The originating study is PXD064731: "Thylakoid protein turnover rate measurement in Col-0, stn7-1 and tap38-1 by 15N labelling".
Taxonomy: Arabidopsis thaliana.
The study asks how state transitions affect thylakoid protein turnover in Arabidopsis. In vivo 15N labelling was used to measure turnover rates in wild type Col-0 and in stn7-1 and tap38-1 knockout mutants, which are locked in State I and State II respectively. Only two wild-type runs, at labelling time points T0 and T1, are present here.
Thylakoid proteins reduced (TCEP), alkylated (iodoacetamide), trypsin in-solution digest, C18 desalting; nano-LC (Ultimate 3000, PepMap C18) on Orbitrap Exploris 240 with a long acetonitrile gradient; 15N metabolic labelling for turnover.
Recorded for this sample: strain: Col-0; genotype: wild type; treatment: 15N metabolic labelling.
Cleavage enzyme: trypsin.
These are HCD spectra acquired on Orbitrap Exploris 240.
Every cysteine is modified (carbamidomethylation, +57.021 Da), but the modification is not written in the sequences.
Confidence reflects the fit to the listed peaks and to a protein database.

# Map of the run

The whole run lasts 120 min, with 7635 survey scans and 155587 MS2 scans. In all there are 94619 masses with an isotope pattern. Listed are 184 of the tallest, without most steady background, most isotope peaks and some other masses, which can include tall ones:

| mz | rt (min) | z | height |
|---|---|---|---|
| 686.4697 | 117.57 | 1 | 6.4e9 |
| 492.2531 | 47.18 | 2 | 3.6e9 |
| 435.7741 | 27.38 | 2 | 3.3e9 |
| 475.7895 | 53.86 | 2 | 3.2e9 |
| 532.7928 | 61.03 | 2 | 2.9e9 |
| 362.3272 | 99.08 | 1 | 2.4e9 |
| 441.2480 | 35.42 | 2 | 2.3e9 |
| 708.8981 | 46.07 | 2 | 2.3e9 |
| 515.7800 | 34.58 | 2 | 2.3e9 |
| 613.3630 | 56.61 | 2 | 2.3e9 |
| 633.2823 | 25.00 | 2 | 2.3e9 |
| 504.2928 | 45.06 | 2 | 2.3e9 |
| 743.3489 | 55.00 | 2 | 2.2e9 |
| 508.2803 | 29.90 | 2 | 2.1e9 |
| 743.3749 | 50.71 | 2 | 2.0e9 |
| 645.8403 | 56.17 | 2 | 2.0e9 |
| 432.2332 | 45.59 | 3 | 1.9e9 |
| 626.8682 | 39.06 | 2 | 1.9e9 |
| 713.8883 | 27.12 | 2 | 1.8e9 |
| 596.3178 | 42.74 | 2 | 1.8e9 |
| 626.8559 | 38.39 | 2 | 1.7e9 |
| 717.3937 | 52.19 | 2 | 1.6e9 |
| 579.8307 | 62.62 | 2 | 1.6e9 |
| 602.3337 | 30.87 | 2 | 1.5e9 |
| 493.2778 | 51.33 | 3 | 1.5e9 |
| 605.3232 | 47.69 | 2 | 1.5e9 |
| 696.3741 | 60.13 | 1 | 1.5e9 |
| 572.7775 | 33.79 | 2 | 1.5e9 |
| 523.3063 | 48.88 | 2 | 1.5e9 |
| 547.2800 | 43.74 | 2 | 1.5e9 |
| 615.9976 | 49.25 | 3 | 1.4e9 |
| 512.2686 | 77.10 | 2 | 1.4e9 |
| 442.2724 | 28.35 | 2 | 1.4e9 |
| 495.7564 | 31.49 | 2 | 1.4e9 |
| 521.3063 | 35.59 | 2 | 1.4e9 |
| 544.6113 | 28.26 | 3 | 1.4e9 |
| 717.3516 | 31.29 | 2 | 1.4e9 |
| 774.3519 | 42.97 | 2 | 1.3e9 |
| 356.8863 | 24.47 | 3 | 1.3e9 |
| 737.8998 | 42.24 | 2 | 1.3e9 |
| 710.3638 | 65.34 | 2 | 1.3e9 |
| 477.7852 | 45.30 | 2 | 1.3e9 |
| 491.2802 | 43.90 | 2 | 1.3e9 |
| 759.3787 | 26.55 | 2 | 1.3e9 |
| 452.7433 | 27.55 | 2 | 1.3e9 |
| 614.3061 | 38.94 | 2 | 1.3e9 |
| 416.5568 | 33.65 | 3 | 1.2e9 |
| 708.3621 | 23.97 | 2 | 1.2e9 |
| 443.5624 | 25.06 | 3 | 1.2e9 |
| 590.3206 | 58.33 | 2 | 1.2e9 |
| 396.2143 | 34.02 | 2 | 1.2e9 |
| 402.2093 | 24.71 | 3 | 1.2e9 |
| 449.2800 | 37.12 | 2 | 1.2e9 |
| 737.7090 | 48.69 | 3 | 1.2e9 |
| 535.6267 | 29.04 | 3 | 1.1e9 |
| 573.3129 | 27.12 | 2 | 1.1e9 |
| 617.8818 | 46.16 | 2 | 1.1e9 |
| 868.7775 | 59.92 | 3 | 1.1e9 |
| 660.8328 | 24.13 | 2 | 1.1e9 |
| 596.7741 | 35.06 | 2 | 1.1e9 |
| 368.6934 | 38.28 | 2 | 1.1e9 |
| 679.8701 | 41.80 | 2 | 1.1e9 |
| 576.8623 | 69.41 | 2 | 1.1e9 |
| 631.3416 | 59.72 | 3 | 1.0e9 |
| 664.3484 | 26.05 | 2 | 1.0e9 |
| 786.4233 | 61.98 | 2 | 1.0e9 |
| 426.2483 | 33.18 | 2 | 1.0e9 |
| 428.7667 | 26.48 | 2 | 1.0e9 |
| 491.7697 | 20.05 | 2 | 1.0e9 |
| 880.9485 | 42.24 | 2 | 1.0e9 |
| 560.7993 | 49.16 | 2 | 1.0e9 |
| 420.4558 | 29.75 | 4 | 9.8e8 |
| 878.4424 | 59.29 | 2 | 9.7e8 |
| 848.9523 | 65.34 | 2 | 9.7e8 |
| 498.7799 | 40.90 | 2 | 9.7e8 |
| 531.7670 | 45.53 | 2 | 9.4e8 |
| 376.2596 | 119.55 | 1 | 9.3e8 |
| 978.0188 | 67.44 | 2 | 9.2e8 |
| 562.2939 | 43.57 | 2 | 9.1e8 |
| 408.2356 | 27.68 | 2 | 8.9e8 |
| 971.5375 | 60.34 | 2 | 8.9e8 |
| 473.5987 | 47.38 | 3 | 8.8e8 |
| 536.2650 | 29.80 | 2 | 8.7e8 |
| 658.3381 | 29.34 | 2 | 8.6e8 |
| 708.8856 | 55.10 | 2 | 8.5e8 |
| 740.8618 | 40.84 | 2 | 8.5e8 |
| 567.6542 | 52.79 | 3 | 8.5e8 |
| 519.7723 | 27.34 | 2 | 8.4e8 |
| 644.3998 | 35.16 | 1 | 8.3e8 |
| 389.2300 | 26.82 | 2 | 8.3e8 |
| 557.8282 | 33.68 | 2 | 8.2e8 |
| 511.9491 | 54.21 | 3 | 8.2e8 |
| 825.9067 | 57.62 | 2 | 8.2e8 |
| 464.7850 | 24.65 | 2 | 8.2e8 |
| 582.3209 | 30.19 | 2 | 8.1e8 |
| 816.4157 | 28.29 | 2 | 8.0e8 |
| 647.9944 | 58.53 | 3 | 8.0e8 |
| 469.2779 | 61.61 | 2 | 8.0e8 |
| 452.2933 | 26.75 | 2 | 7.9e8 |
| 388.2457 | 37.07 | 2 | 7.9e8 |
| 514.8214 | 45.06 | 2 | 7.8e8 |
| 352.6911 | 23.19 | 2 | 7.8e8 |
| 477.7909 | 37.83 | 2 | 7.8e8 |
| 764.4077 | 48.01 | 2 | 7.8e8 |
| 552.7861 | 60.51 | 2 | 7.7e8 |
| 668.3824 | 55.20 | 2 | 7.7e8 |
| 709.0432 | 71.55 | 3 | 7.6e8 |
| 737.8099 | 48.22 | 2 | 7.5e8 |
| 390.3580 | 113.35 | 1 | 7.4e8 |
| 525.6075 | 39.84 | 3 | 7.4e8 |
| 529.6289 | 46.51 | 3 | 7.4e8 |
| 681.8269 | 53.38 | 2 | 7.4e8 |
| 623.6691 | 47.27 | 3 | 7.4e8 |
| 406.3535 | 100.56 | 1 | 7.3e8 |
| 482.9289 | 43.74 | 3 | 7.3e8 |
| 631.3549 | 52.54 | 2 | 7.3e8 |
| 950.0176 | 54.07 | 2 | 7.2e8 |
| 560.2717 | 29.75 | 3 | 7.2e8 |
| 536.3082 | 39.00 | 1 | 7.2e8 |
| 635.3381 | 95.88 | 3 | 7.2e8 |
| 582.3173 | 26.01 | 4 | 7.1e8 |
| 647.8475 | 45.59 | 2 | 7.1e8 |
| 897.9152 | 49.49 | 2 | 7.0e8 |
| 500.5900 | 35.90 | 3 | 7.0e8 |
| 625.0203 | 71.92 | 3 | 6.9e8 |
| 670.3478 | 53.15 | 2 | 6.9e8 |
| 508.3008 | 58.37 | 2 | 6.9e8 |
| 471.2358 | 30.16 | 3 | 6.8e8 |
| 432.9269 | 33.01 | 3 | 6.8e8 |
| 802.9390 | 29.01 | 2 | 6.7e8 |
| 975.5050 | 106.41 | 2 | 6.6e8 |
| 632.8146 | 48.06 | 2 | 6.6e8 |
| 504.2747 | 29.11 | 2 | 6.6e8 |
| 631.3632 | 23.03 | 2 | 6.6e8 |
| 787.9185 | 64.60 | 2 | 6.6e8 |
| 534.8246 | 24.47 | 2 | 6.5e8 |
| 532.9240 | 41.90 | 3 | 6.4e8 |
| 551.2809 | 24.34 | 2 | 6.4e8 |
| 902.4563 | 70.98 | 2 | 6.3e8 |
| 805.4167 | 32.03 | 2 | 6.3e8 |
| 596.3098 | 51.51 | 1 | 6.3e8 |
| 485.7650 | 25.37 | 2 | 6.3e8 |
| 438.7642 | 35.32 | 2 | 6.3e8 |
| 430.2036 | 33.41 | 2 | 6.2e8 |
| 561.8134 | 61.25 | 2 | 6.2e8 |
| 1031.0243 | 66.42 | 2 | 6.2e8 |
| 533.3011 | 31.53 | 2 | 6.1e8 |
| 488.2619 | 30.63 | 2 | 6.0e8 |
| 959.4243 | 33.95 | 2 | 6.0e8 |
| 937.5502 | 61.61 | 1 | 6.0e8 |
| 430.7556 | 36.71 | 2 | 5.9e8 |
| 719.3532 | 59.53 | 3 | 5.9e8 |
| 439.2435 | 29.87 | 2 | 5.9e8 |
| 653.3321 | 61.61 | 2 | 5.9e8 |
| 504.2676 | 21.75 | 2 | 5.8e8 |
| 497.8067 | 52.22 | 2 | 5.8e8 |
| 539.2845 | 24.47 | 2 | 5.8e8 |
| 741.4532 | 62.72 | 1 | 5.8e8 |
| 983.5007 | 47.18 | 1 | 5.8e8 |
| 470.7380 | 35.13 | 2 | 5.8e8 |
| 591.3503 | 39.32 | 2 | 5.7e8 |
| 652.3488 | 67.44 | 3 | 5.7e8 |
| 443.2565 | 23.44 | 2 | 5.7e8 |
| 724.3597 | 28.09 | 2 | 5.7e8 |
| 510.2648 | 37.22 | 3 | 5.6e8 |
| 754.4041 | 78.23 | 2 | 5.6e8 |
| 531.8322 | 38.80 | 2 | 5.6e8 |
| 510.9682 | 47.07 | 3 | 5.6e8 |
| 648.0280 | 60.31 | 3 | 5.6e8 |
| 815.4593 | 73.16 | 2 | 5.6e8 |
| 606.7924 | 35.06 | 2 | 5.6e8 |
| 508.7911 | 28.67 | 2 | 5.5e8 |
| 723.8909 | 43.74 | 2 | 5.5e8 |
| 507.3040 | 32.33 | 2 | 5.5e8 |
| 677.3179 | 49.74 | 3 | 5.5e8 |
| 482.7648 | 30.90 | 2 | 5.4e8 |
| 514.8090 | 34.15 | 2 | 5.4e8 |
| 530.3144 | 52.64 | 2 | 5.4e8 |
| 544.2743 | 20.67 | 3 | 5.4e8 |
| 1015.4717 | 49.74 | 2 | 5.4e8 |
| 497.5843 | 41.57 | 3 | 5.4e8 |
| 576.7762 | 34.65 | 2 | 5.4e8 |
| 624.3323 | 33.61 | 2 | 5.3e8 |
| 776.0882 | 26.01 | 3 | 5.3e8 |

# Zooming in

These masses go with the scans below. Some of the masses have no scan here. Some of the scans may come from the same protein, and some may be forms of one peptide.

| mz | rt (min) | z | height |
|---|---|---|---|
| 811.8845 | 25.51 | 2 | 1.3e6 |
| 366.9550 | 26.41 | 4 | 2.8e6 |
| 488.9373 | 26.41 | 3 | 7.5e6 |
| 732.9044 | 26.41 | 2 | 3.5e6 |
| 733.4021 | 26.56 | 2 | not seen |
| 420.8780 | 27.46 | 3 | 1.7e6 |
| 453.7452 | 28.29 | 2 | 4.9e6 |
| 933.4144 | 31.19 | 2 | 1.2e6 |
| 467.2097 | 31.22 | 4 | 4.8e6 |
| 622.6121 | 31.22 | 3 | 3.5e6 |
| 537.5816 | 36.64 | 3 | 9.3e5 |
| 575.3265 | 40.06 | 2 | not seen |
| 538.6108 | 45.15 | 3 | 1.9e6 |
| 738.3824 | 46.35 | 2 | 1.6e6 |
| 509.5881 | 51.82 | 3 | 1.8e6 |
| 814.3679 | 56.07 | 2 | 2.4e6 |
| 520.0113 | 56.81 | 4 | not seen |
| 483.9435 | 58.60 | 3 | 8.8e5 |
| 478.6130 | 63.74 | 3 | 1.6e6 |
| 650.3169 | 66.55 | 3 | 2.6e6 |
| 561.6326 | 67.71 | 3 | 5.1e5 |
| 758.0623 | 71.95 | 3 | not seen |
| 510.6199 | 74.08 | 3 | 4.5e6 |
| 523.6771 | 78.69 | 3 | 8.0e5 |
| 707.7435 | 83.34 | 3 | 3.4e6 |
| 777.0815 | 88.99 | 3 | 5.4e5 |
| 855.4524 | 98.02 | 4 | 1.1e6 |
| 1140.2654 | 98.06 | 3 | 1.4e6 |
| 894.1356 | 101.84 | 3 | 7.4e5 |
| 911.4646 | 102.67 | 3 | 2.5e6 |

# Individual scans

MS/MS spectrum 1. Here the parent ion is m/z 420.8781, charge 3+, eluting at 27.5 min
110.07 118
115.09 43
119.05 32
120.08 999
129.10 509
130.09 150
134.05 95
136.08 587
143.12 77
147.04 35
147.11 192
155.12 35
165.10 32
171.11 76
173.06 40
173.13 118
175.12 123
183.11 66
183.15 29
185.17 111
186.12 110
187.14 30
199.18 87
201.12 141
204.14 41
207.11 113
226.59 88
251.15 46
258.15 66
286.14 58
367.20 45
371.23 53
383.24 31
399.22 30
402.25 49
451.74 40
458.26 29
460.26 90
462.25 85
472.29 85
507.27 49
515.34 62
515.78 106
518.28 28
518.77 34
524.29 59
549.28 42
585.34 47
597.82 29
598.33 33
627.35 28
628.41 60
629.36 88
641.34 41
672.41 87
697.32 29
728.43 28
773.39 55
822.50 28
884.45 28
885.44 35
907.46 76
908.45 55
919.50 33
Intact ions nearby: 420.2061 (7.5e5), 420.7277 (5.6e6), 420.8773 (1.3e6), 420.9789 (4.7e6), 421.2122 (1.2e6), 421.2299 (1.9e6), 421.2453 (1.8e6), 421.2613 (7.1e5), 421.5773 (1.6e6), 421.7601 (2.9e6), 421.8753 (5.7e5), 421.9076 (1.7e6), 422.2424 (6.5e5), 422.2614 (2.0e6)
Fragment ions:
  175.12 y1
  402.25 y3
  628.41 y5
  383.24 y6 2+
  822.50 y7
  549.28 y9 2+
  110.07 H immonium
  136.08 Y immonium
ID: YDCGHLLLNR
Posterior probability: 99%
Source protein: Guanylate-binding family protein (GBPL3, F4KG14)
Another precursor seems to contribute: VATVSLPR, charge 2, m/z 421.76; its peaks: b2 171.11, b4 371.23, b5 458.26, y4 472.29, y6 672.41

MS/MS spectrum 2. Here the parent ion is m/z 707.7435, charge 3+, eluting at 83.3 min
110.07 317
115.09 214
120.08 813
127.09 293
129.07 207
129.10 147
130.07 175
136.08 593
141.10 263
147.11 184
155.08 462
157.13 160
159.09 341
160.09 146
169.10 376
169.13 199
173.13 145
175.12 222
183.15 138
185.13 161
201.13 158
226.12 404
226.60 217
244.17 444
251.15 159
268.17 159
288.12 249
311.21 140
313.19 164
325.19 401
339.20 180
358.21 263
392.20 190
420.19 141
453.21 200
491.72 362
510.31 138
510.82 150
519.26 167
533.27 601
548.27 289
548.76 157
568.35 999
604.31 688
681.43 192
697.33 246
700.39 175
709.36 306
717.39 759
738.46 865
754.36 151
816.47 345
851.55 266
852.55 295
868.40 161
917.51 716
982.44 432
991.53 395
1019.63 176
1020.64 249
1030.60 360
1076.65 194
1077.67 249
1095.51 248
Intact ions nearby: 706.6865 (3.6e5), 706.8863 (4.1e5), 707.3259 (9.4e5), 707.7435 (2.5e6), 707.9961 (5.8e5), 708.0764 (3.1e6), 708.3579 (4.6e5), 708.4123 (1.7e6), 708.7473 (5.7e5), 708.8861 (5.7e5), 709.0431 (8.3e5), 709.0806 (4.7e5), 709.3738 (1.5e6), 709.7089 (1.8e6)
Fragment ions:
  147.11 y1
  244.17 y2
  358.21 y3
  568.35 y5
  681.43 y6
  738.46 y7
  1019.63 y10
  510.31 y10 2+
  1076.65 y11
  129.07 b2
  420.19 b5
  519.26 b6
  129.10 y1-H2O
  392.20 a5
  226.12 int. GPA
  268.17 int. LGP
  325.19 int. PLN
  339.20 int. LGPA
  136.08 Y immonium
  510.82 y10 2+ iso1
ID: GAAGYVLNSVLGPALGLPLNPK
Posterior probability: 99%
Source protein: Glutathione S-transferase T1 (GSTT1, Q9ZRT5) (or a close relative)

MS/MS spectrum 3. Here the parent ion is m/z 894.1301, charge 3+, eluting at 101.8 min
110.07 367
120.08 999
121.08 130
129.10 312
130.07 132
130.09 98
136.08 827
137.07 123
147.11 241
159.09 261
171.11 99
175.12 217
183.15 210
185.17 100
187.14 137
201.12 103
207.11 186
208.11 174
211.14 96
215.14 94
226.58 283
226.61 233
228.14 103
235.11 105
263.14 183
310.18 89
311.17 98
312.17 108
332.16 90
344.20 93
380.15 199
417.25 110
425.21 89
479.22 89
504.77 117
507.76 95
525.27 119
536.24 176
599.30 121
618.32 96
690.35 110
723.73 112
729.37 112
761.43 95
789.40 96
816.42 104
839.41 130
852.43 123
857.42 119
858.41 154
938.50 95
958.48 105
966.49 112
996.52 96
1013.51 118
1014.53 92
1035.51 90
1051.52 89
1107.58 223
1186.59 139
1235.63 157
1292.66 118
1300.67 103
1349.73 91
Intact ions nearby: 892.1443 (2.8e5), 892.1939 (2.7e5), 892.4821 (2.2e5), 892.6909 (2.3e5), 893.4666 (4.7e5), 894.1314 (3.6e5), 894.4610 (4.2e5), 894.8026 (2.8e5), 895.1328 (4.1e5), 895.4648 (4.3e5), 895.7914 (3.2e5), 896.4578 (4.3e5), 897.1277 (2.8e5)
Fragment ions:
  175.12 y1
  417.25 y3
  1107.58 y9
  1235.63 y10
  618.32 y10 2+
  816.42 y13 2+
  380.15 b3
  479.22 b4
  536.24 b5
  958.48 y16-NH3 2+
  1014.53 y17-H2O 2+
  120.08 F immonium
  136.08 Y immonium
  159.09 W immonium
ID: (ac)-SSYVGVLVSDPWLQSQFTQVELR
Posterior probability: 90%
Source protein: Fimbrin-5 (FIM5, Q9FKI0) (or a close relative)

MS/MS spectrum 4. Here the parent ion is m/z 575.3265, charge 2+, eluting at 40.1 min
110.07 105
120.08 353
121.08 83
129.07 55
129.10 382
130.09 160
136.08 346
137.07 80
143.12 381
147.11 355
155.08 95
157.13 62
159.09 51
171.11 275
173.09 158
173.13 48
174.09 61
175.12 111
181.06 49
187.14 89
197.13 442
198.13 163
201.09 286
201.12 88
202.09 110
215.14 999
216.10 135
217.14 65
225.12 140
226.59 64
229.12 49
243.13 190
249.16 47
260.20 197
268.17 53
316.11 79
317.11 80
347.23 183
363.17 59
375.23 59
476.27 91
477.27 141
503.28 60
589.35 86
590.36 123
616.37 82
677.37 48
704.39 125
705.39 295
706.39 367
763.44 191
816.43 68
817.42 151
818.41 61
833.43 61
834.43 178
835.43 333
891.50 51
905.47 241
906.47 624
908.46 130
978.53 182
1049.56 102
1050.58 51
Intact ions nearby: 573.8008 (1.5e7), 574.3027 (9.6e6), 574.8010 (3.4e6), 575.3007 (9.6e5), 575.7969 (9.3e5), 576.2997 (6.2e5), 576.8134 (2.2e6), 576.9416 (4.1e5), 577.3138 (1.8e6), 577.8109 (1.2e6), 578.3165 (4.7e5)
Fragment ions:
  147.11 y1
  260.20 y2
  375.23 y3
  503.28 y4
  616.37 y5
  763.44 y6
  891.50 y7
  978.53 y8
  1049.56 y9
  171.11 b2
  129.10 y1-H2O
  130.09 y1-NH3
  143.12 a2
  363.17 int. SQF
  120.08 F immonium
ID: VASQFLQDLK isolated at M+1
Posterior probability: 99%
Source protein: Lecithin-cholesterol acyltransferase-like 1 (LCAT1, Q9FZI8)

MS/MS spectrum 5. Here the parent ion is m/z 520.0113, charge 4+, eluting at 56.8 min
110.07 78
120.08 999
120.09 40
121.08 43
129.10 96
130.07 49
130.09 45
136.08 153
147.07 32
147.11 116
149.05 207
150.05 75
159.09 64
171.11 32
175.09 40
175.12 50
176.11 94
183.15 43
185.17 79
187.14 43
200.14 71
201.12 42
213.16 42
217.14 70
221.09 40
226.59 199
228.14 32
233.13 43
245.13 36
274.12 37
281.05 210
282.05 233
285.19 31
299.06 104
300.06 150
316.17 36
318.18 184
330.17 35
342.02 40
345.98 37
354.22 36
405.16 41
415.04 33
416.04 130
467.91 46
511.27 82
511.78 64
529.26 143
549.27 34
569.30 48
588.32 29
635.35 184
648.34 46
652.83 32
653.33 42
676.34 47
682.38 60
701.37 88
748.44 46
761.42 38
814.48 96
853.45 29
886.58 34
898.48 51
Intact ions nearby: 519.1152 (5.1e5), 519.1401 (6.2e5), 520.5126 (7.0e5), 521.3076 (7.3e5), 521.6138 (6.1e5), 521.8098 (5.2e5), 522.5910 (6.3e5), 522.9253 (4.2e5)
Fragment ions:
  147.11 y1
  549.27 y4
  648.34 y5
  761.42 y6
  898.48 y7
  652.83 y10 2+
  701.37 y11 2+
  467.91 y11 3+
  285.19 b3
  529.26 b5
  676.34 b6
  129.10 y1-H2O
  130.09 y1-NH3
  405.16 int. PFC
  110.07 H immonium
  120.08 F immonium
  159.09 W immonium
  653.33 y10 2+ iso1
ID: KGVDEFPFCVHLVSWEK
Posterior probability: 99%
Source protein: Large ribosomal subunit protein uL16z (RPL10A, Q93VT9) (or a close relative)

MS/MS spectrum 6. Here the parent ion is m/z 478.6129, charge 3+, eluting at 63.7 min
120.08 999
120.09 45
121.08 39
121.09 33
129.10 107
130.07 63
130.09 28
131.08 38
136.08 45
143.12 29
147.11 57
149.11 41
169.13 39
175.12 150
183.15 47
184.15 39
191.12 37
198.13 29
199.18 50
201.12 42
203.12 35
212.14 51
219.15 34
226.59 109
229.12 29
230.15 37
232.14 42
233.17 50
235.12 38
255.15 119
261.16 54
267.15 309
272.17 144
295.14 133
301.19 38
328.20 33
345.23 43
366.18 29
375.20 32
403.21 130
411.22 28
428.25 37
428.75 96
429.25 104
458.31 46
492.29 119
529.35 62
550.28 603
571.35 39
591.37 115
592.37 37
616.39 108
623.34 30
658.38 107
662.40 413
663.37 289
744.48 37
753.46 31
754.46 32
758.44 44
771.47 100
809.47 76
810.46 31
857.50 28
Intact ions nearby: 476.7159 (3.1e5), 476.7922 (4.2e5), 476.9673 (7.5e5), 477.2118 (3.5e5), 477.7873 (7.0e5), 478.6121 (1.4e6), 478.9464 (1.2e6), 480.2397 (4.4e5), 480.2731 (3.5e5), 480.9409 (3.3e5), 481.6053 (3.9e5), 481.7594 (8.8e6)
Fragment ions:
  175.12 y1
  272.17 y2
  403.21 y3
  550.28 y4
  663.37 y5
  230.15 b2
  571.35 b5
  658.38 b6
  771.47 b7
  255.15 y2-NH3
  212.14 b2-H2O
  753.46 b7-H2O
  201.12 int. LS
  229.12 int. LD
  233.17 int. IF-CO
  261.16 int. IF
  120.08 F immonium
  121.09 F immonium iso1
ID: TKLDLSIIFMPR
Posterior probability: 99%
Source protein: Peptide methionine sulfoxide reductase B1, chloroplastic (MSRB1, Q9C8M2)
Another precursor seems to contribute: FFAVGLFR, charge 2, m/z 478.77; its peaks: b2 295.14, b3 366.18, y4 492.29, y6 662.40, y7 809.47

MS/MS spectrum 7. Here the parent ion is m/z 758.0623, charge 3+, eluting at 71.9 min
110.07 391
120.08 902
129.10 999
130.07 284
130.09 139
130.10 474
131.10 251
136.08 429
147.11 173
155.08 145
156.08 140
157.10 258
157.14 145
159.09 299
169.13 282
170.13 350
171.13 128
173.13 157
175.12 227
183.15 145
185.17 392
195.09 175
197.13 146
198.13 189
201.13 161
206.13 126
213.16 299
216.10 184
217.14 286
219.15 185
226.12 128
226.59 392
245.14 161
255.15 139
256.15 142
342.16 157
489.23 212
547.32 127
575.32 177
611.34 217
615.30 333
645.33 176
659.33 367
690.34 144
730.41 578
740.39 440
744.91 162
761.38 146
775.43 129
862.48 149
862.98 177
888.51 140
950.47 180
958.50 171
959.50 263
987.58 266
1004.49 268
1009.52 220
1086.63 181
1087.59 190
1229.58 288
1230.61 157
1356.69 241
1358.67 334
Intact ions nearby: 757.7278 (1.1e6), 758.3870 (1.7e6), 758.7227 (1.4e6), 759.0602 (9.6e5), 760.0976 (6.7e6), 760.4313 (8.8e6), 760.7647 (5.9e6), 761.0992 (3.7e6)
Fragment ions: -
ID: unassigned

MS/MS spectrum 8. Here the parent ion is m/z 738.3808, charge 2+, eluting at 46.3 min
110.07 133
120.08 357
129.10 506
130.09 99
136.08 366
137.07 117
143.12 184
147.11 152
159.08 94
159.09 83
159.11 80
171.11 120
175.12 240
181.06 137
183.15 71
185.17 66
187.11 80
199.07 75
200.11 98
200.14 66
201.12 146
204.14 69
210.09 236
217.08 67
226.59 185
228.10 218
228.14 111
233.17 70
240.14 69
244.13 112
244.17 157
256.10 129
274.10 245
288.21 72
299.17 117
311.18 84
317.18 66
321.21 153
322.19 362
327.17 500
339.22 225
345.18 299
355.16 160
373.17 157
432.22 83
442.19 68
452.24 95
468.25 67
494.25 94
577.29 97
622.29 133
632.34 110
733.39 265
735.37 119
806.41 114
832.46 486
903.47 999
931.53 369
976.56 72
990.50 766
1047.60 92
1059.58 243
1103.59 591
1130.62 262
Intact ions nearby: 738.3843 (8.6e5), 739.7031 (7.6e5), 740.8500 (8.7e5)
Fragment ions:
  175.12 y1
  322.19 y2
  622.29 y5
  735.37 y6
  806.41 y7
  903.47 y8
  452.24 y8 2+
  990.50 y9
  1103.59 y10
  217.08 b2
  274.10 b3
  373.17 b4
  199.07 b2-H2O
  256.10 b3-H2O
  355.16 b4-H2O
  468.25 b5-H2O
  244.13 int. SGV
  299.17 int. LQG
  120.08 F immonium
ID: ESGVLSPALQGDFR
Posterior probability: 99%
Source protein: Regulator of telomere elongation helicase 1 homolog (AT9943_LOCUS5964, A0A7G2EA80)
Another precursor seems to contribute: ASSVAQVVTSLQER, charge 2, m/z 737.90; its peaks: b2 159.08, b4 345.18, y3 432.22, y6 733.39, y7 832.46, y8 931.53, y9 1059.58, y10 1130.62

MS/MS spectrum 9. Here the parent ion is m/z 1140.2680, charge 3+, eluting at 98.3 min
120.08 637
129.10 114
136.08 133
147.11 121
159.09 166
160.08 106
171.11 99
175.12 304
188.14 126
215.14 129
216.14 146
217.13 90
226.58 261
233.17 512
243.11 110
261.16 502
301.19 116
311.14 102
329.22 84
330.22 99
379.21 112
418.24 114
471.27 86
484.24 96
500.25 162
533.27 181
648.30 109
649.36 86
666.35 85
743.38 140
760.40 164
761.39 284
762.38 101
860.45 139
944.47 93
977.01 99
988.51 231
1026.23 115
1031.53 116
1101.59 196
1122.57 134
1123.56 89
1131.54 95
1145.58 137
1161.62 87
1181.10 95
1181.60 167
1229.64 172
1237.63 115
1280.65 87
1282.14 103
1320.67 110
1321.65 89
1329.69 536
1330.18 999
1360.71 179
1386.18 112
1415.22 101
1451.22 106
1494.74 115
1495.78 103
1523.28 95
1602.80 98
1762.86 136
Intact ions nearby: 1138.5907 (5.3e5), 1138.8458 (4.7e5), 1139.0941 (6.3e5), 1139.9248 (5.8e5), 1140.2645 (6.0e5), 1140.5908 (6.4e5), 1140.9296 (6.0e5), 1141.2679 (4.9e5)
Fragment ions:
  175.12 y1
  418.24 y3
  533.27 y4
  648.30 y5
  761.39 y6
  860.45 y7
  988.51 y8
  1101.59 y9
  1229.64 y10
  1360.71 y11
  1602.80 y13
  1762.86 y14
  1031.53 y17 2+
  1145.58 y19 2+
  1181.10 y20 2+
  1237.63 y21 2+
  1329.69 y23 2+
  261.16 b2
  760.40 b7
  944.47 b9
  1320.67 y23-H2O 2+
  743.38 b7-NH3
  233.17 a2
  171.11 int. LG
  243.11 int. NQ
  120.08 F immonium
  1181.60 y20 2+ iso1
  1330.18 y23 2+ iso1
ID: FLLGSNQPSIADLSLVCELMQLQVLDDKDR isolated at M+1
Posterior probability: 85%
Lower-ranked matches: FLLGSN(deam)QPSIADLSLVCELMQLQVLDDKDR (prob. 10%)
The extra dalton could be deamidation or an isotope peak.
Source protein: Glutathione S-transferase T1 (GSTT1, Q9ZRT5)

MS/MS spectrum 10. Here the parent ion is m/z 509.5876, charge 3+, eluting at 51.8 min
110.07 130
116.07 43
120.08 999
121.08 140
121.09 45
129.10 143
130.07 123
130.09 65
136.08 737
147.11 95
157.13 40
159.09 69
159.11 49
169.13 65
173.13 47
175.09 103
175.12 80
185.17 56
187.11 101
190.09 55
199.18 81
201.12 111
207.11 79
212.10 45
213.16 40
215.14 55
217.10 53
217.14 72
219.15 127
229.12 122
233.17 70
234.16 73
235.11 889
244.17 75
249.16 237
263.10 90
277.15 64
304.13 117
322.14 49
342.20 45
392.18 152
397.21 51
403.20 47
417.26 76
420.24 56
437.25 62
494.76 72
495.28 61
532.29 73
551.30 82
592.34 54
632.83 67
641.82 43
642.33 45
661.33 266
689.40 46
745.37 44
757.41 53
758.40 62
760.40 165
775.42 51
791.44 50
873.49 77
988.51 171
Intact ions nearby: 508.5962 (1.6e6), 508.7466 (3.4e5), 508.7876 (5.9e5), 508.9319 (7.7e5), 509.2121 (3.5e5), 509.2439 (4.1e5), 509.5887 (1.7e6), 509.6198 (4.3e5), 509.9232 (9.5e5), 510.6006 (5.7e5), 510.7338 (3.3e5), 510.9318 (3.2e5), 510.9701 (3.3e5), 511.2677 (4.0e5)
Fragment ions:
  147.11 y1
  417.26 y3
  532.29 y4
  661.33 y5
  760.40 y6
  873.49 y7
  437.25 y7 2+
  988.51 y8
  494.76 y8 2+
  551.30 y9 2+
  632.83 y10 2+
  263.10 b2
  129.10 y1-H2O
  130.09 y1-NH3
  235.11 a2
  185.17 int. LV-CO
  201.12 int. LD-CO
  213.16 int. LV
  229.12 int. LD
  249.16 int. YL-CO
  277.15 int. YL
  342.20 int. LDL
  392.18 int. YLD
  120.08 F immonium
  136.08 Y immonium
  121.09 F immonium iso1
ID: DFYLDLVEDNRK
Posterior probability: 99%
Source protein: Guanylate-binding family protein (GBPL3, F4KG14)

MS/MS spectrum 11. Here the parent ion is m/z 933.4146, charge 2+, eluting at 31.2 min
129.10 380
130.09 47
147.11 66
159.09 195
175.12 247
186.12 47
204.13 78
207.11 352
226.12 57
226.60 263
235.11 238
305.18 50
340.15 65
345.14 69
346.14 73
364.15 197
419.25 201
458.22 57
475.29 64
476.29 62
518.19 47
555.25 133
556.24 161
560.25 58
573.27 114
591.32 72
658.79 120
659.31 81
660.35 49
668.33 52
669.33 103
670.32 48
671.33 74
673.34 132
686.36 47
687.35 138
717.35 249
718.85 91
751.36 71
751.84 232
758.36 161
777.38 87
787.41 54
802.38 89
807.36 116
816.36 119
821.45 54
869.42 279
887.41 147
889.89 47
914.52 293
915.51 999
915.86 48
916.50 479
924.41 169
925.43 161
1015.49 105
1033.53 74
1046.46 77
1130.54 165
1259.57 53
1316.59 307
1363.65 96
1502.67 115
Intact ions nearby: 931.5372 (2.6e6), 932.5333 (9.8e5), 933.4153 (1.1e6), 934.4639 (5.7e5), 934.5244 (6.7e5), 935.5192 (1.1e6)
Fragment ions:
  175.12 y1
  419.25 y3
  671.33 y5
  758.36 y6
  887.41 y7
  1015.49 y8
  1130.54 y9
  1259.57 y10
  1316.59 y11
  658.79 y11 2+
  1502.67 y12
  751.84 y12 2+
  816.36 y13 2+
  889.89 y14 2+
  235.11 b2
  364.15 b3
  807.36 y13-H2O 2+
  346.14 b3-H2O
  207.11 a2
  924.41 precursor-H2O 2+
  159.09 W immonium
ID: SFEWGEDKESHDMLR
Posterior probability: 99%
Source protein: Stress-response A/B barrel domain-containing protein At5g22580 (At5g22580, Q9FK81)

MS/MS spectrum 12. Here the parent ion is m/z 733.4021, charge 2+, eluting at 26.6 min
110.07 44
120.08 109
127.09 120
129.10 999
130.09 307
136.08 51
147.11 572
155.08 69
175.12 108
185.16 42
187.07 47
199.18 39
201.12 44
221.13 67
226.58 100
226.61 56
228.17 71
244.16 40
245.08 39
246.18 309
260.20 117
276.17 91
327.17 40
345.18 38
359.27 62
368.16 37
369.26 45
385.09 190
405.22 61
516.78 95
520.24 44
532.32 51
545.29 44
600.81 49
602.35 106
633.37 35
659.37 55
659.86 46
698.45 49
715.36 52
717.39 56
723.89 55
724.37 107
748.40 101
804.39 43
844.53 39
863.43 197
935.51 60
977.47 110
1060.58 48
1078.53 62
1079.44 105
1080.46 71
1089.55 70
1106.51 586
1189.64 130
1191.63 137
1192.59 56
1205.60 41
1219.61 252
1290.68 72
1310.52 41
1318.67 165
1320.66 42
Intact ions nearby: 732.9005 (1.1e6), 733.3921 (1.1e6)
Fragment ions:
  147.11 y1
  260.20 y2
  844.53 y7
  1060.58 y9
  1189.64 y10
  659.37 y11 2+
  276.17 b2
  405.22 b3
  520.24 b4
  1205.60 b10
  1318.67 b11
  129.10 y1-H2O
  130.09 y1-NH3
  723.89 precursor-H2O 2+
  327.17 int. DTK-H2O
  345.18 int. DTK
  120.08 F immonium
ID: FKEDTKVDEILK isolated at M+1
Posterior probability: 99%
Source protein: Stress-response A/B barrel domain-containing protein At5g22580 (At5g22580, Q9FK81)

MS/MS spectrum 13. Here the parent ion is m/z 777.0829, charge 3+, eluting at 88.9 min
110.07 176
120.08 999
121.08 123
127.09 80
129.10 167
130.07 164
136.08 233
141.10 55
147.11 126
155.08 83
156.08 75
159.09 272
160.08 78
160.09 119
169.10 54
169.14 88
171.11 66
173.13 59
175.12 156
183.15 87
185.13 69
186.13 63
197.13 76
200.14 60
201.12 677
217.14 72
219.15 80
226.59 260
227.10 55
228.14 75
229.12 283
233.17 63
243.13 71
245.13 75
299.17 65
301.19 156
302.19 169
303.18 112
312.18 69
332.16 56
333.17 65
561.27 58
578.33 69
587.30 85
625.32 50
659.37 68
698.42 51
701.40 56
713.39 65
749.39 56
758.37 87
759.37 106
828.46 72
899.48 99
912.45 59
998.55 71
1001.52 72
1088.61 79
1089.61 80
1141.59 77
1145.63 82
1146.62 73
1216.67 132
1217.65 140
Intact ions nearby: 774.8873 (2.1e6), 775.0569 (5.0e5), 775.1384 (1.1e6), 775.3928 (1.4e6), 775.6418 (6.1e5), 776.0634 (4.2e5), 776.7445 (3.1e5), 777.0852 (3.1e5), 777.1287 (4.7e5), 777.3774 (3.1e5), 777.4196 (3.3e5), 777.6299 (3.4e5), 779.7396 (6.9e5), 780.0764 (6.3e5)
Fragment ions:
  175.12 y1
  312.18 y2
  587.30 y4
  828.46 y6
  899.48 y7
  998.55 y8
  1145.63 y9
  1216.67 y10
  229.12 b2
  201.12 a2
  299.17 int. ANL
  110.07 H immonium
  120.08 F immonium
ID: DIVDGSANLNLAFVAQIFQHR isolated at M+1
Posterior probability: 60%
Lower-ranked matches: DIVDGSAN(deam)LNLAFVAQIFQHR (prob. 15%); DIVDGSANLN(deam)LAFVAQIFQHR (prob. 15%)
The extra dalton could be deamidation or an isotope peak.
Source protein: Fimbrin-5 (FIM5, Q9FKI0)

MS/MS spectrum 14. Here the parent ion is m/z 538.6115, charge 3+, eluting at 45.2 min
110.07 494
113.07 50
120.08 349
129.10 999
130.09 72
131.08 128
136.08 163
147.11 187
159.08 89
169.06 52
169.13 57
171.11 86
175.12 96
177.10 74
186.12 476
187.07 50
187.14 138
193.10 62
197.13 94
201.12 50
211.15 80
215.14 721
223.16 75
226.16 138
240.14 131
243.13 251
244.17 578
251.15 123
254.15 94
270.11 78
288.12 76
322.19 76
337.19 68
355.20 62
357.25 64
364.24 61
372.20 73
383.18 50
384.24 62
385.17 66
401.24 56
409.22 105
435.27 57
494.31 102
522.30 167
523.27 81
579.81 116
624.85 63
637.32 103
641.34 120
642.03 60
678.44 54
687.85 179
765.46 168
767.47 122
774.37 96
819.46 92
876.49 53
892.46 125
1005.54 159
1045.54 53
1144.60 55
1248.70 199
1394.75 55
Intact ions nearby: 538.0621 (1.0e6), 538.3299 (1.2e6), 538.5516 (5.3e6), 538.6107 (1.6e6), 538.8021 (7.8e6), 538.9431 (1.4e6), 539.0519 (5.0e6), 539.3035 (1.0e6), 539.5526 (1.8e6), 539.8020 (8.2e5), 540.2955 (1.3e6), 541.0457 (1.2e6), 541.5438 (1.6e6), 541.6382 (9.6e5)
Fragment ions:
  175.12 y1
  401.24 y6 2+
  1045.54 y8
  523.27 y8 2+
  579.81 y9 2+
  637.32 y10 2+
  687.85 y11 2+
  240.14 b2
ID: (pyro)-QKTDLEDELDRLR
Posterior probability: 90%
Source protein: Guanylate-binding family protein (GBPL3, F4KG14)
Another precursor seems to contribute: LEGTIGFGKPTADVSAIHIPK, charge 4, m/z 538.55; its peaks: y1 147.11, b2 243.13, y2 244.17, y3 357.25, y4 494.31, y7 765.46, y12 1248.70

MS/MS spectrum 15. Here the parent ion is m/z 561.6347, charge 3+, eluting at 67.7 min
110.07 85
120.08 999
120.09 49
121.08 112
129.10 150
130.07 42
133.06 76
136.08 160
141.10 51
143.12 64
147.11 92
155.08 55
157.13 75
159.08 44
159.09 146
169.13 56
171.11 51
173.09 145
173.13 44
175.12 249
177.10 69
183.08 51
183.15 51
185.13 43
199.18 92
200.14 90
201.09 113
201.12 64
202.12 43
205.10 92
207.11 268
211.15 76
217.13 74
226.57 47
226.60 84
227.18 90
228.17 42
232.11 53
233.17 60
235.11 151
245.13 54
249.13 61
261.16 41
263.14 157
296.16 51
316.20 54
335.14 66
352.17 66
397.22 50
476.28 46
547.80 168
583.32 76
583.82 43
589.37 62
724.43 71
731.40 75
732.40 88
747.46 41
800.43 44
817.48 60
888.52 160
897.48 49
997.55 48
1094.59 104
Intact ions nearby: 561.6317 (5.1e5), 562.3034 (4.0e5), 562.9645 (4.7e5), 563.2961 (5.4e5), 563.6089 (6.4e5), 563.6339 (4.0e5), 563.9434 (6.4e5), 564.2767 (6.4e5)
Fragment ions:
  175.12 y1
  724.43 y5
  997.55 y7
  1094.59 y8
  547.80 y8 2+
  583.32 y9 2+
  201.09 b2
  183.08 b2-H2O
  296.16 b3-H2O
  173.09 a2
  110.07 H immonium
  120.08 F immonium
  159.09 W immonium
ID: EALGFAPSWHLWLR
Posterior probability: 90%
Source protein: Very-long-chain (3R)-3-hydroxyacyl-CoA dehydratase PASTICCINO 2 (PAS2, Q8VZB2)

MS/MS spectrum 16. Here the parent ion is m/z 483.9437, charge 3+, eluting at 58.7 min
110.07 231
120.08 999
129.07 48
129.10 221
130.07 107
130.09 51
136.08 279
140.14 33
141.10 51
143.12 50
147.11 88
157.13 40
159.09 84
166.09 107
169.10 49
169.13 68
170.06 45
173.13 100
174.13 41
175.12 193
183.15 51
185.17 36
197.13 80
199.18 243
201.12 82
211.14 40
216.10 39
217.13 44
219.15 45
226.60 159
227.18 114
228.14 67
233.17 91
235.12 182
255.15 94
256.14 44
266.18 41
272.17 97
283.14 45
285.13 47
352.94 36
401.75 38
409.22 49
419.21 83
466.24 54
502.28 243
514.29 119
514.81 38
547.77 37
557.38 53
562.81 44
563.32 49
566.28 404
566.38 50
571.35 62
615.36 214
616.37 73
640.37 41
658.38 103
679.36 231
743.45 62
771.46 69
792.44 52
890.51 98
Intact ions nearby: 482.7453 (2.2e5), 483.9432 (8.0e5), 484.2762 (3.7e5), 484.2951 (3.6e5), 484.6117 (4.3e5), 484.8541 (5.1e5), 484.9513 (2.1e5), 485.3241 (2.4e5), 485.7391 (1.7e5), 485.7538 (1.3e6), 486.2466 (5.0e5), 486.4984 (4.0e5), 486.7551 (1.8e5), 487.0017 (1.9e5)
Relative to scan 6, this peptide measures about 15.99 Da heavier. Recurring here: that scan's b5, b6, b7, y1 and y2. Shifted by that mass: scan 6's y3 to 419.21, y4 to 566.28, y5 to 679.36.
Fragment ions:
  175.12 y1
  272.17 y2
  419.21 y3
  566.28 y4
  679.36 y5
  792.44 y6
  571.35 b5
  658.38 b6
  771.46 b7
  255.15 y2-NH3
  502.28 y4-CH4SO
  615.36 y5-CH4SO
  640.37 b6-H2O
  120.08 F immonium
ID: TKLDLSIIFM(ox)PR
Posterior probability: 99%
Source protein: Peptide methionine sulfoxide reductase B1, chloroplastic (MSRB1, Q9C8M2)

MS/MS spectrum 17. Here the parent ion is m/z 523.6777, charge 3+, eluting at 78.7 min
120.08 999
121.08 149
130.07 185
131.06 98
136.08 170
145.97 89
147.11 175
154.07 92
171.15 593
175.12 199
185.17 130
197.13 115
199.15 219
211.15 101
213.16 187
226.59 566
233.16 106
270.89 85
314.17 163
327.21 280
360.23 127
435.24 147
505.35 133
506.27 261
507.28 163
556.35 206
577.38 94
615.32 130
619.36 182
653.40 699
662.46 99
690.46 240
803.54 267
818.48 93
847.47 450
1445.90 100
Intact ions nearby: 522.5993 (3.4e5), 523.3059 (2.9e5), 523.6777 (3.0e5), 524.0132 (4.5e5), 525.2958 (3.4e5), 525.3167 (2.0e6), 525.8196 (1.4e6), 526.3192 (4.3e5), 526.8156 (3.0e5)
Fragment ions:
  147.11 y1
  360.23 y3
  556.35 y5
  653.40 y6
  327.21 y6 2+
  211.15 b2
  577.38 b6
  690.46 b7
  803.54 b8
  662.46 a7
ID: IPVIGPLLIPPVNVK
Posterior probability: 99%
Source protein: NAD(P)-binding Rossmann-fold superfamily protein (At5g15910, Q949S7)
Another precursor seems to contribute: VVDLLAPYR, charge 2, m/z 523.31; its peaks: y1 175.12, b2 199.15, b3 314.17, y3 435.24, y5 619.36, y7 847.47

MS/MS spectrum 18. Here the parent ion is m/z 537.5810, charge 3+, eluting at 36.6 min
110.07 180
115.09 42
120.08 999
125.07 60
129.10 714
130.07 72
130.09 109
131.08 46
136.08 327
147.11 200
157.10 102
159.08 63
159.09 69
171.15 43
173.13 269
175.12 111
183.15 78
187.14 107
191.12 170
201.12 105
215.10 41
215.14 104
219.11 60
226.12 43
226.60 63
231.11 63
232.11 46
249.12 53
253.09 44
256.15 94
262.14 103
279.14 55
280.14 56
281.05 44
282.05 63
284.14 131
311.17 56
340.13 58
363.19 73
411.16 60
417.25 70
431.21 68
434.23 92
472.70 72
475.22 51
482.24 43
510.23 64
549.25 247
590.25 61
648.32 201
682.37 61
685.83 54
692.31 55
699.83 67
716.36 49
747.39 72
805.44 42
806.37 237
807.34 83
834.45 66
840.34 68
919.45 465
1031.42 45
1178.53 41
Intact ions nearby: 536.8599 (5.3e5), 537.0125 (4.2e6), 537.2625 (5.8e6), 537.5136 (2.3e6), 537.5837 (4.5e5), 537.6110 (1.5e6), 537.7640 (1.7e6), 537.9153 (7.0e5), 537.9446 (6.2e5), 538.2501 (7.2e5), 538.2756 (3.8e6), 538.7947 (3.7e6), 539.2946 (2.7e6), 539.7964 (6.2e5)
Fragment ions:
  175.12 y1
  692.31 y6
  807.34 y7
  472.70 y8 2+
  1031.42 y9
  219.11 b2
  191.12 a2
  340.13 int. SHD
  110.07 H immonium
  120.08 F immonium
ID: FATIFSHDSDSMPR
Posterior probability: 90%
Source protein: Protein ROOT HAIR DEFECTIVE 3 (RHD3, P93042)

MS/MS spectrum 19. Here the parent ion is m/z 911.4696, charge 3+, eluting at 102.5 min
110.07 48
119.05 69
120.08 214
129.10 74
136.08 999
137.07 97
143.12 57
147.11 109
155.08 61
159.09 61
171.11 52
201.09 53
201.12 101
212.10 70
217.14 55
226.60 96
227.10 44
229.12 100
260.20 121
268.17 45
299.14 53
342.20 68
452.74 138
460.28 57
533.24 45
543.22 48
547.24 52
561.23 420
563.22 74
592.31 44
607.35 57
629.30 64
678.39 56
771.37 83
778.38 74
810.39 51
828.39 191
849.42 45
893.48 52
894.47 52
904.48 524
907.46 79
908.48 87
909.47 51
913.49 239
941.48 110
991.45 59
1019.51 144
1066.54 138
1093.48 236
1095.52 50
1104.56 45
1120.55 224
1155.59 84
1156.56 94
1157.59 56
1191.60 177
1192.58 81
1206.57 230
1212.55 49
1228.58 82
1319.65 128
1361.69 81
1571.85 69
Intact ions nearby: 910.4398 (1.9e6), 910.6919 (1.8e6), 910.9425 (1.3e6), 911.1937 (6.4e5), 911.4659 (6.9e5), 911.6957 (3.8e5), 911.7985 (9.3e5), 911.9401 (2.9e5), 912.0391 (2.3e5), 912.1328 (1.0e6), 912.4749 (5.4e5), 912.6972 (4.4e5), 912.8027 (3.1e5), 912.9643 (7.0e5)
Fragment ions: -
ID: unassigned

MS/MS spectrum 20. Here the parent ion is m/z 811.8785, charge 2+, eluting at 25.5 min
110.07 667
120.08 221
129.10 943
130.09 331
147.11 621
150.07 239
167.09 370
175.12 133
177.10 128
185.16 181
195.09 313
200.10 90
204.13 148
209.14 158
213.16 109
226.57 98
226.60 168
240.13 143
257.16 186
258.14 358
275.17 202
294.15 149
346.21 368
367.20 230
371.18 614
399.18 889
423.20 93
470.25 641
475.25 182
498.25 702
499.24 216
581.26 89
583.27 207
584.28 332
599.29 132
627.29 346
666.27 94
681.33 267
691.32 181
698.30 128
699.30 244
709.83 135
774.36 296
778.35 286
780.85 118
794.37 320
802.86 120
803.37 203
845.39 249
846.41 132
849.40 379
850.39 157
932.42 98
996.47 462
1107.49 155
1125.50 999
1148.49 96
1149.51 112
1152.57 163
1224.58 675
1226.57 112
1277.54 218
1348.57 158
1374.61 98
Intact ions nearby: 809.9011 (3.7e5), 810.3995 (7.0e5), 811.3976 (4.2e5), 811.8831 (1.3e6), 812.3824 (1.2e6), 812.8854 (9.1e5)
Fragment ions:
  147.11 y1
  275.17 y2
  346.21 y3
  475.25 y4
  691.32 y6
  778.35 y7
  849.40 y8
  996.47 y9
  1125.50 y10
  1224.58 y11
  681.33 y12 2+
  709.83 y13 2+
  399.18 b4
  498.25 b5
  627.29 b6
  774.36 b7
  845.39 b8
  423.20 b8 2+
  932.42 b9
  1148.49 b11
  1277.54 b12
  1348.57 b13
  129.10 y1-H2O
  130.09 y1-NH3
  257.16 y2-H2O
  258.14 y2-NH3
  1107.49 y10-H2O
  177.10 a2
  371.18 a4
  470.25 a5
  599.29 a6
  802.86 precursor-H2O 2+
  803.37 precursor-NH3 2+
  167.09 int. GH-CO
  195.09 int. GH
  200.10 int. AQ
  294.15 int. GHV
  110.07 H immonium
  120.08 F immonium
ID: GFGHVEFASSEEAQK
Posterior probability: 99%
Source protein: Nucleolin 1 (NUCL1, Q9FVQ1)

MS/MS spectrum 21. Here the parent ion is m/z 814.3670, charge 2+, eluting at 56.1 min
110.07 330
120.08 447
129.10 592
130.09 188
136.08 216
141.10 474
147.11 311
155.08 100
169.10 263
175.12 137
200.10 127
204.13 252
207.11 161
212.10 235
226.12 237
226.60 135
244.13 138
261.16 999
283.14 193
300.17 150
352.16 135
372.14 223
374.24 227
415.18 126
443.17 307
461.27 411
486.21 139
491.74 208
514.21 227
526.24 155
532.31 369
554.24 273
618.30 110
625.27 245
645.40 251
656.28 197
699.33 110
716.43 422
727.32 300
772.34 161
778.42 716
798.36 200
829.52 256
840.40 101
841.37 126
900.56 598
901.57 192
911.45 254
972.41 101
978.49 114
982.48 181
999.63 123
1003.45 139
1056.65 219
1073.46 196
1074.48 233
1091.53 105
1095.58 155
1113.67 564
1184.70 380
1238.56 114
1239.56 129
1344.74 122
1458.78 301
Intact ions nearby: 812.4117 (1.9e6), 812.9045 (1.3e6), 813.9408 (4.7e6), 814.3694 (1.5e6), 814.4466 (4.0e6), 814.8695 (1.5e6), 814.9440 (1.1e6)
Fragment ions:
  147.11 y1
  261.16 y2
  1003.45 y8
  1074.48 y9
  554.24 b5
  625.27 b6
  772.34 b7
  129.10 y1-H2O
  130.09 y1-NH3
  244.13 y2-NH3
  841.37 b8-H2O
  972.41 b9-H2O
  1073.46 b10-H2O
  526.24 a5
  110.07 H immonium
  120.08 F immonium
ID: (pyro)-QGFTHAFSMTFENK
Posterior probability: 90%
Source protein: Stress-response A/B barrel domain-containing protein At5g22580 (At5g22580, Q9FK81)

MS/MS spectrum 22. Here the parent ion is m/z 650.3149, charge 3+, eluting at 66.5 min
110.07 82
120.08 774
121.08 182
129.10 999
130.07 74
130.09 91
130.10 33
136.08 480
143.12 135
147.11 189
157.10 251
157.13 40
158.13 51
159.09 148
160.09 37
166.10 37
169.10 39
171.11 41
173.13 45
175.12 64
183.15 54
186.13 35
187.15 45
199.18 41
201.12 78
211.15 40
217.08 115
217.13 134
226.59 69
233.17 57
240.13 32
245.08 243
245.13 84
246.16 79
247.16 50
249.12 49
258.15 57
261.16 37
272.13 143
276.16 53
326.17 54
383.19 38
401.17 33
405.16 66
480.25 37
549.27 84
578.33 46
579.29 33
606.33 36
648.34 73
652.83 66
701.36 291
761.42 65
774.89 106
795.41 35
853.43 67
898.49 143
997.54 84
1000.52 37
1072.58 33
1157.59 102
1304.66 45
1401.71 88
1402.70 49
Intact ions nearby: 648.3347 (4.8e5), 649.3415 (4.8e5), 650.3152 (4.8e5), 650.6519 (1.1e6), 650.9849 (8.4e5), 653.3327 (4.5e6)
Compared with scan 5, this peptide measures about 128.09 Da lighter. The peaks in common include that scan's y1, y4, y5, y6, y7, y10 2+ and y11 2+. Moved by the same mass: scan 5's b3 to 157.10 (b2 here), b5 to 401.17 (b4 here).
Fragment ions:
  147.11 y1
  276.16 y2
  549.27 y4
  648.34 y5
  761.42 y6
  898.49 y7
  997.54 y8
  1157.59 y9
  579.29 y9 2+
  1304.66 y10
  652.83 y10 2+
  1401.71 y11
  701.36 y11 2+
  774.89 y12 2+
  157.10 b2
  272.13 b3
  401.17 b4
  130.09 y1-NH3
  258.15 y2-H2O
  130.07 y2-NH3 2+
  129.10 a2
  217.08 int. DE-CO
  217.13 int. FP-CO
  245.08 int. DE
  245.13 int. FP
  405.16 int. PFC
  110.07 H immonium
  120.08 F immonium
  159.09 W immonium
ID: GVDEFPFCVHLVSWEK
Posterior probability: 99%
Source protein: Large ribosomal subunit protein uL16z (RPL10A, Q93VT9) (or a close relative)

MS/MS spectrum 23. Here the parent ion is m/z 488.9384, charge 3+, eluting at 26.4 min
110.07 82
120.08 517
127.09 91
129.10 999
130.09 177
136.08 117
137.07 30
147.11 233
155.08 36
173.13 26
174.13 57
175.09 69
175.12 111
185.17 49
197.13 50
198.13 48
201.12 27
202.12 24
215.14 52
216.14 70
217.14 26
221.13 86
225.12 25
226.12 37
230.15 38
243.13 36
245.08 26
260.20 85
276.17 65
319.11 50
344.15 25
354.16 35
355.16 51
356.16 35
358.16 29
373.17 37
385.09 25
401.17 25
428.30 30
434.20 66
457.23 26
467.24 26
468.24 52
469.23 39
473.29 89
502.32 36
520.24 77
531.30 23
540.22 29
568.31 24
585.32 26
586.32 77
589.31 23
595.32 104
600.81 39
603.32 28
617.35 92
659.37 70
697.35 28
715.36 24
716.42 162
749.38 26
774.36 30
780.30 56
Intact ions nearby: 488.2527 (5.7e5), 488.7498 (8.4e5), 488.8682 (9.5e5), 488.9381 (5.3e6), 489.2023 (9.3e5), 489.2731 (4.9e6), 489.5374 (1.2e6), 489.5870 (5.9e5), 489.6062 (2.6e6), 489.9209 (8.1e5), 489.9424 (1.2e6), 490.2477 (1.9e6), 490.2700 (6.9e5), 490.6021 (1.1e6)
Fragment ions:
  147.11 y1
  260.20 y2
  502.32 y4
  617.35 y5
  716.42 y6
  473.29 y8 2+
  595.32 y10 2+
  659.37 y11 2+
  276.17 b2
  520.24 b4
  749.38 b6
  129.10 y1-H2O
  130.09 y1-NH3
  586.32 y10-H2O 2+
  344.15 int. VDE
  355.16 int. KED-H2O
  358.16 int. DEI
  373.17 int. KED
  457.23 int. VDEI
  120.08 F immonium
ID: FKEDTKVDEILK
Posterior probability: 99%
Source protein: Stress-response A/B barrel domain-containing protein At5g22580 (At5g22580, Q9FK81)

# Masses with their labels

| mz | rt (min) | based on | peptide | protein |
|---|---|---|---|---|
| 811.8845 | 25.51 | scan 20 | GFGHVEFASSEEAQK | NUCL1 |
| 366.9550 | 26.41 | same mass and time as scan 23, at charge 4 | FKEDTKVDEILK | At5g22580 |
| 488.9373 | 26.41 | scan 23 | FKEDTKVDEILK | At5g22580 |
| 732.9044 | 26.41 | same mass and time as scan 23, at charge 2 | FKEDTKVDEILK | At5g22580 |
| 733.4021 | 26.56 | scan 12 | FKEDTKVDEILK isolated at M+1 | At5g22580 |
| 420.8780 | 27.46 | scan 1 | YDCGHLLLNR | GBPL3 |
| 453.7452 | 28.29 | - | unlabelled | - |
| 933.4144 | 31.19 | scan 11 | SFEWGEDKESHDMLR | At5g22580 |
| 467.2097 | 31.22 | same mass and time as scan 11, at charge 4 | SFEWGEDKESHDMLR | At5g22580 |
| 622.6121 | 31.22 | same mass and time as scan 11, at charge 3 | SFEWGEDKESHDMLR | At5g22580 |
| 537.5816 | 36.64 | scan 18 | FATIFSHDSDSMPR | RHD3 |
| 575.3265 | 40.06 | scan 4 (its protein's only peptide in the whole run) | VASQFLQDLK isolated at M+1 | LCAT1 (rests on one peptide) |
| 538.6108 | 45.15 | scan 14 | (pyro)-QKTDLEDELDRLR | GBPL3 |
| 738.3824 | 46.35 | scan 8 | ESGVLSPALQGDFR | Regulator of telomere elongation helicase 1 homolog (A0A7G2EA80) |
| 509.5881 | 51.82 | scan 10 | DFYLDLVEDNRK | GBPL3 |
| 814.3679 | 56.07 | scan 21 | (pyro)-QGFTHAFSMTFENK | At5g22580 |
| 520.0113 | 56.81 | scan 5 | KGVDEFPFCVHLVSWEK | RPL10A (or a close relative) |
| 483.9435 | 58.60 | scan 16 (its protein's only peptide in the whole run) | TKLDLSIIFM(ox)PR | MSRB1 (rests on one peptide) |
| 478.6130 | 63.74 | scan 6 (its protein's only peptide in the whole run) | TKLDLSIIFMPR | MSRB1 (rests on one peptide) |
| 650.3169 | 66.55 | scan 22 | GVDEFPFCVHLVSWEK | RPL10A (or a close relative) |
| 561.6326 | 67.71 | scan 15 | EALGFAPSWHLWLR | PAS2 |
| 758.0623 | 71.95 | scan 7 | unlabelled | - |
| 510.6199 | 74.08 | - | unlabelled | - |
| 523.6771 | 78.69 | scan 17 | IPVIGPLLIPPVNVK | NAD(P)-binding Rossmann-fold superfamily protein (Q949S7) |
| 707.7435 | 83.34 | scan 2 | GAAGYVLNSVLGPALGLPLNPK | GSTT1 (or a close relative) |
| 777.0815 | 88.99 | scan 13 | DIVDGSANLNLAFVAQIFQHR isolated at M+1 (uncertain) | FIM5 |
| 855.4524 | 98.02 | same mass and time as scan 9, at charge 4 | FLLGSNQPSIADLSLVCELMQLQVLDDKDR isolated at M+1 | GSTT1 |
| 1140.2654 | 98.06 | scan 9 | FLLGSNQPSIADLSLVCELMQLQVLDDKDR isolated at M+1 | GSTT1 |
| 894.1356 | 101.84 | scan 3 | (ac)-SSYVGVLVSDPWLQSQFTQVELR | FIM5 (or a close relative) |
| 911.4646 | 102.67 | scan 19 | unlabelled | - |

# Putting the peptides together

- Scans 1, 10 and 14: 3 peptides of Guanylate-binding family protein (GBPL3, F4KG14). These scans cover residues 214-225, 846-858 and 1036-1045 of its 1082 residues.
- Scans 2 and 9: 2 peptides of Glutathione S-transferase T1 (GSTT1, Q9ZRT5). These scans cover residues 111-132 and 159-188 of its 245 residues. 1 of the peptides could also come from a close relative.
- Scans 3 and 13: 2 peptides of Fimbrin-5 (FIM5, Q9FKI0). These scans cover residues 2-24 and 349-369 of its 687 residues. 1 of the peptides could also come from a close relative.
- Scans 5 and 22: 2 peptides of Large ribosomal subunit protein uL16z (RPL10A, Q93VT9). These scans cover residues 41-57 of its 220 residues. Each could also come from a close relative.
- Scans 11, 12, 21 and 23: 3 peptides of Stress-response A/B barrel domain-containing protein At5g22580 (At5g22580, Q9FK81). These scans cover residues 14-25 and 39-67 of its 111 residues.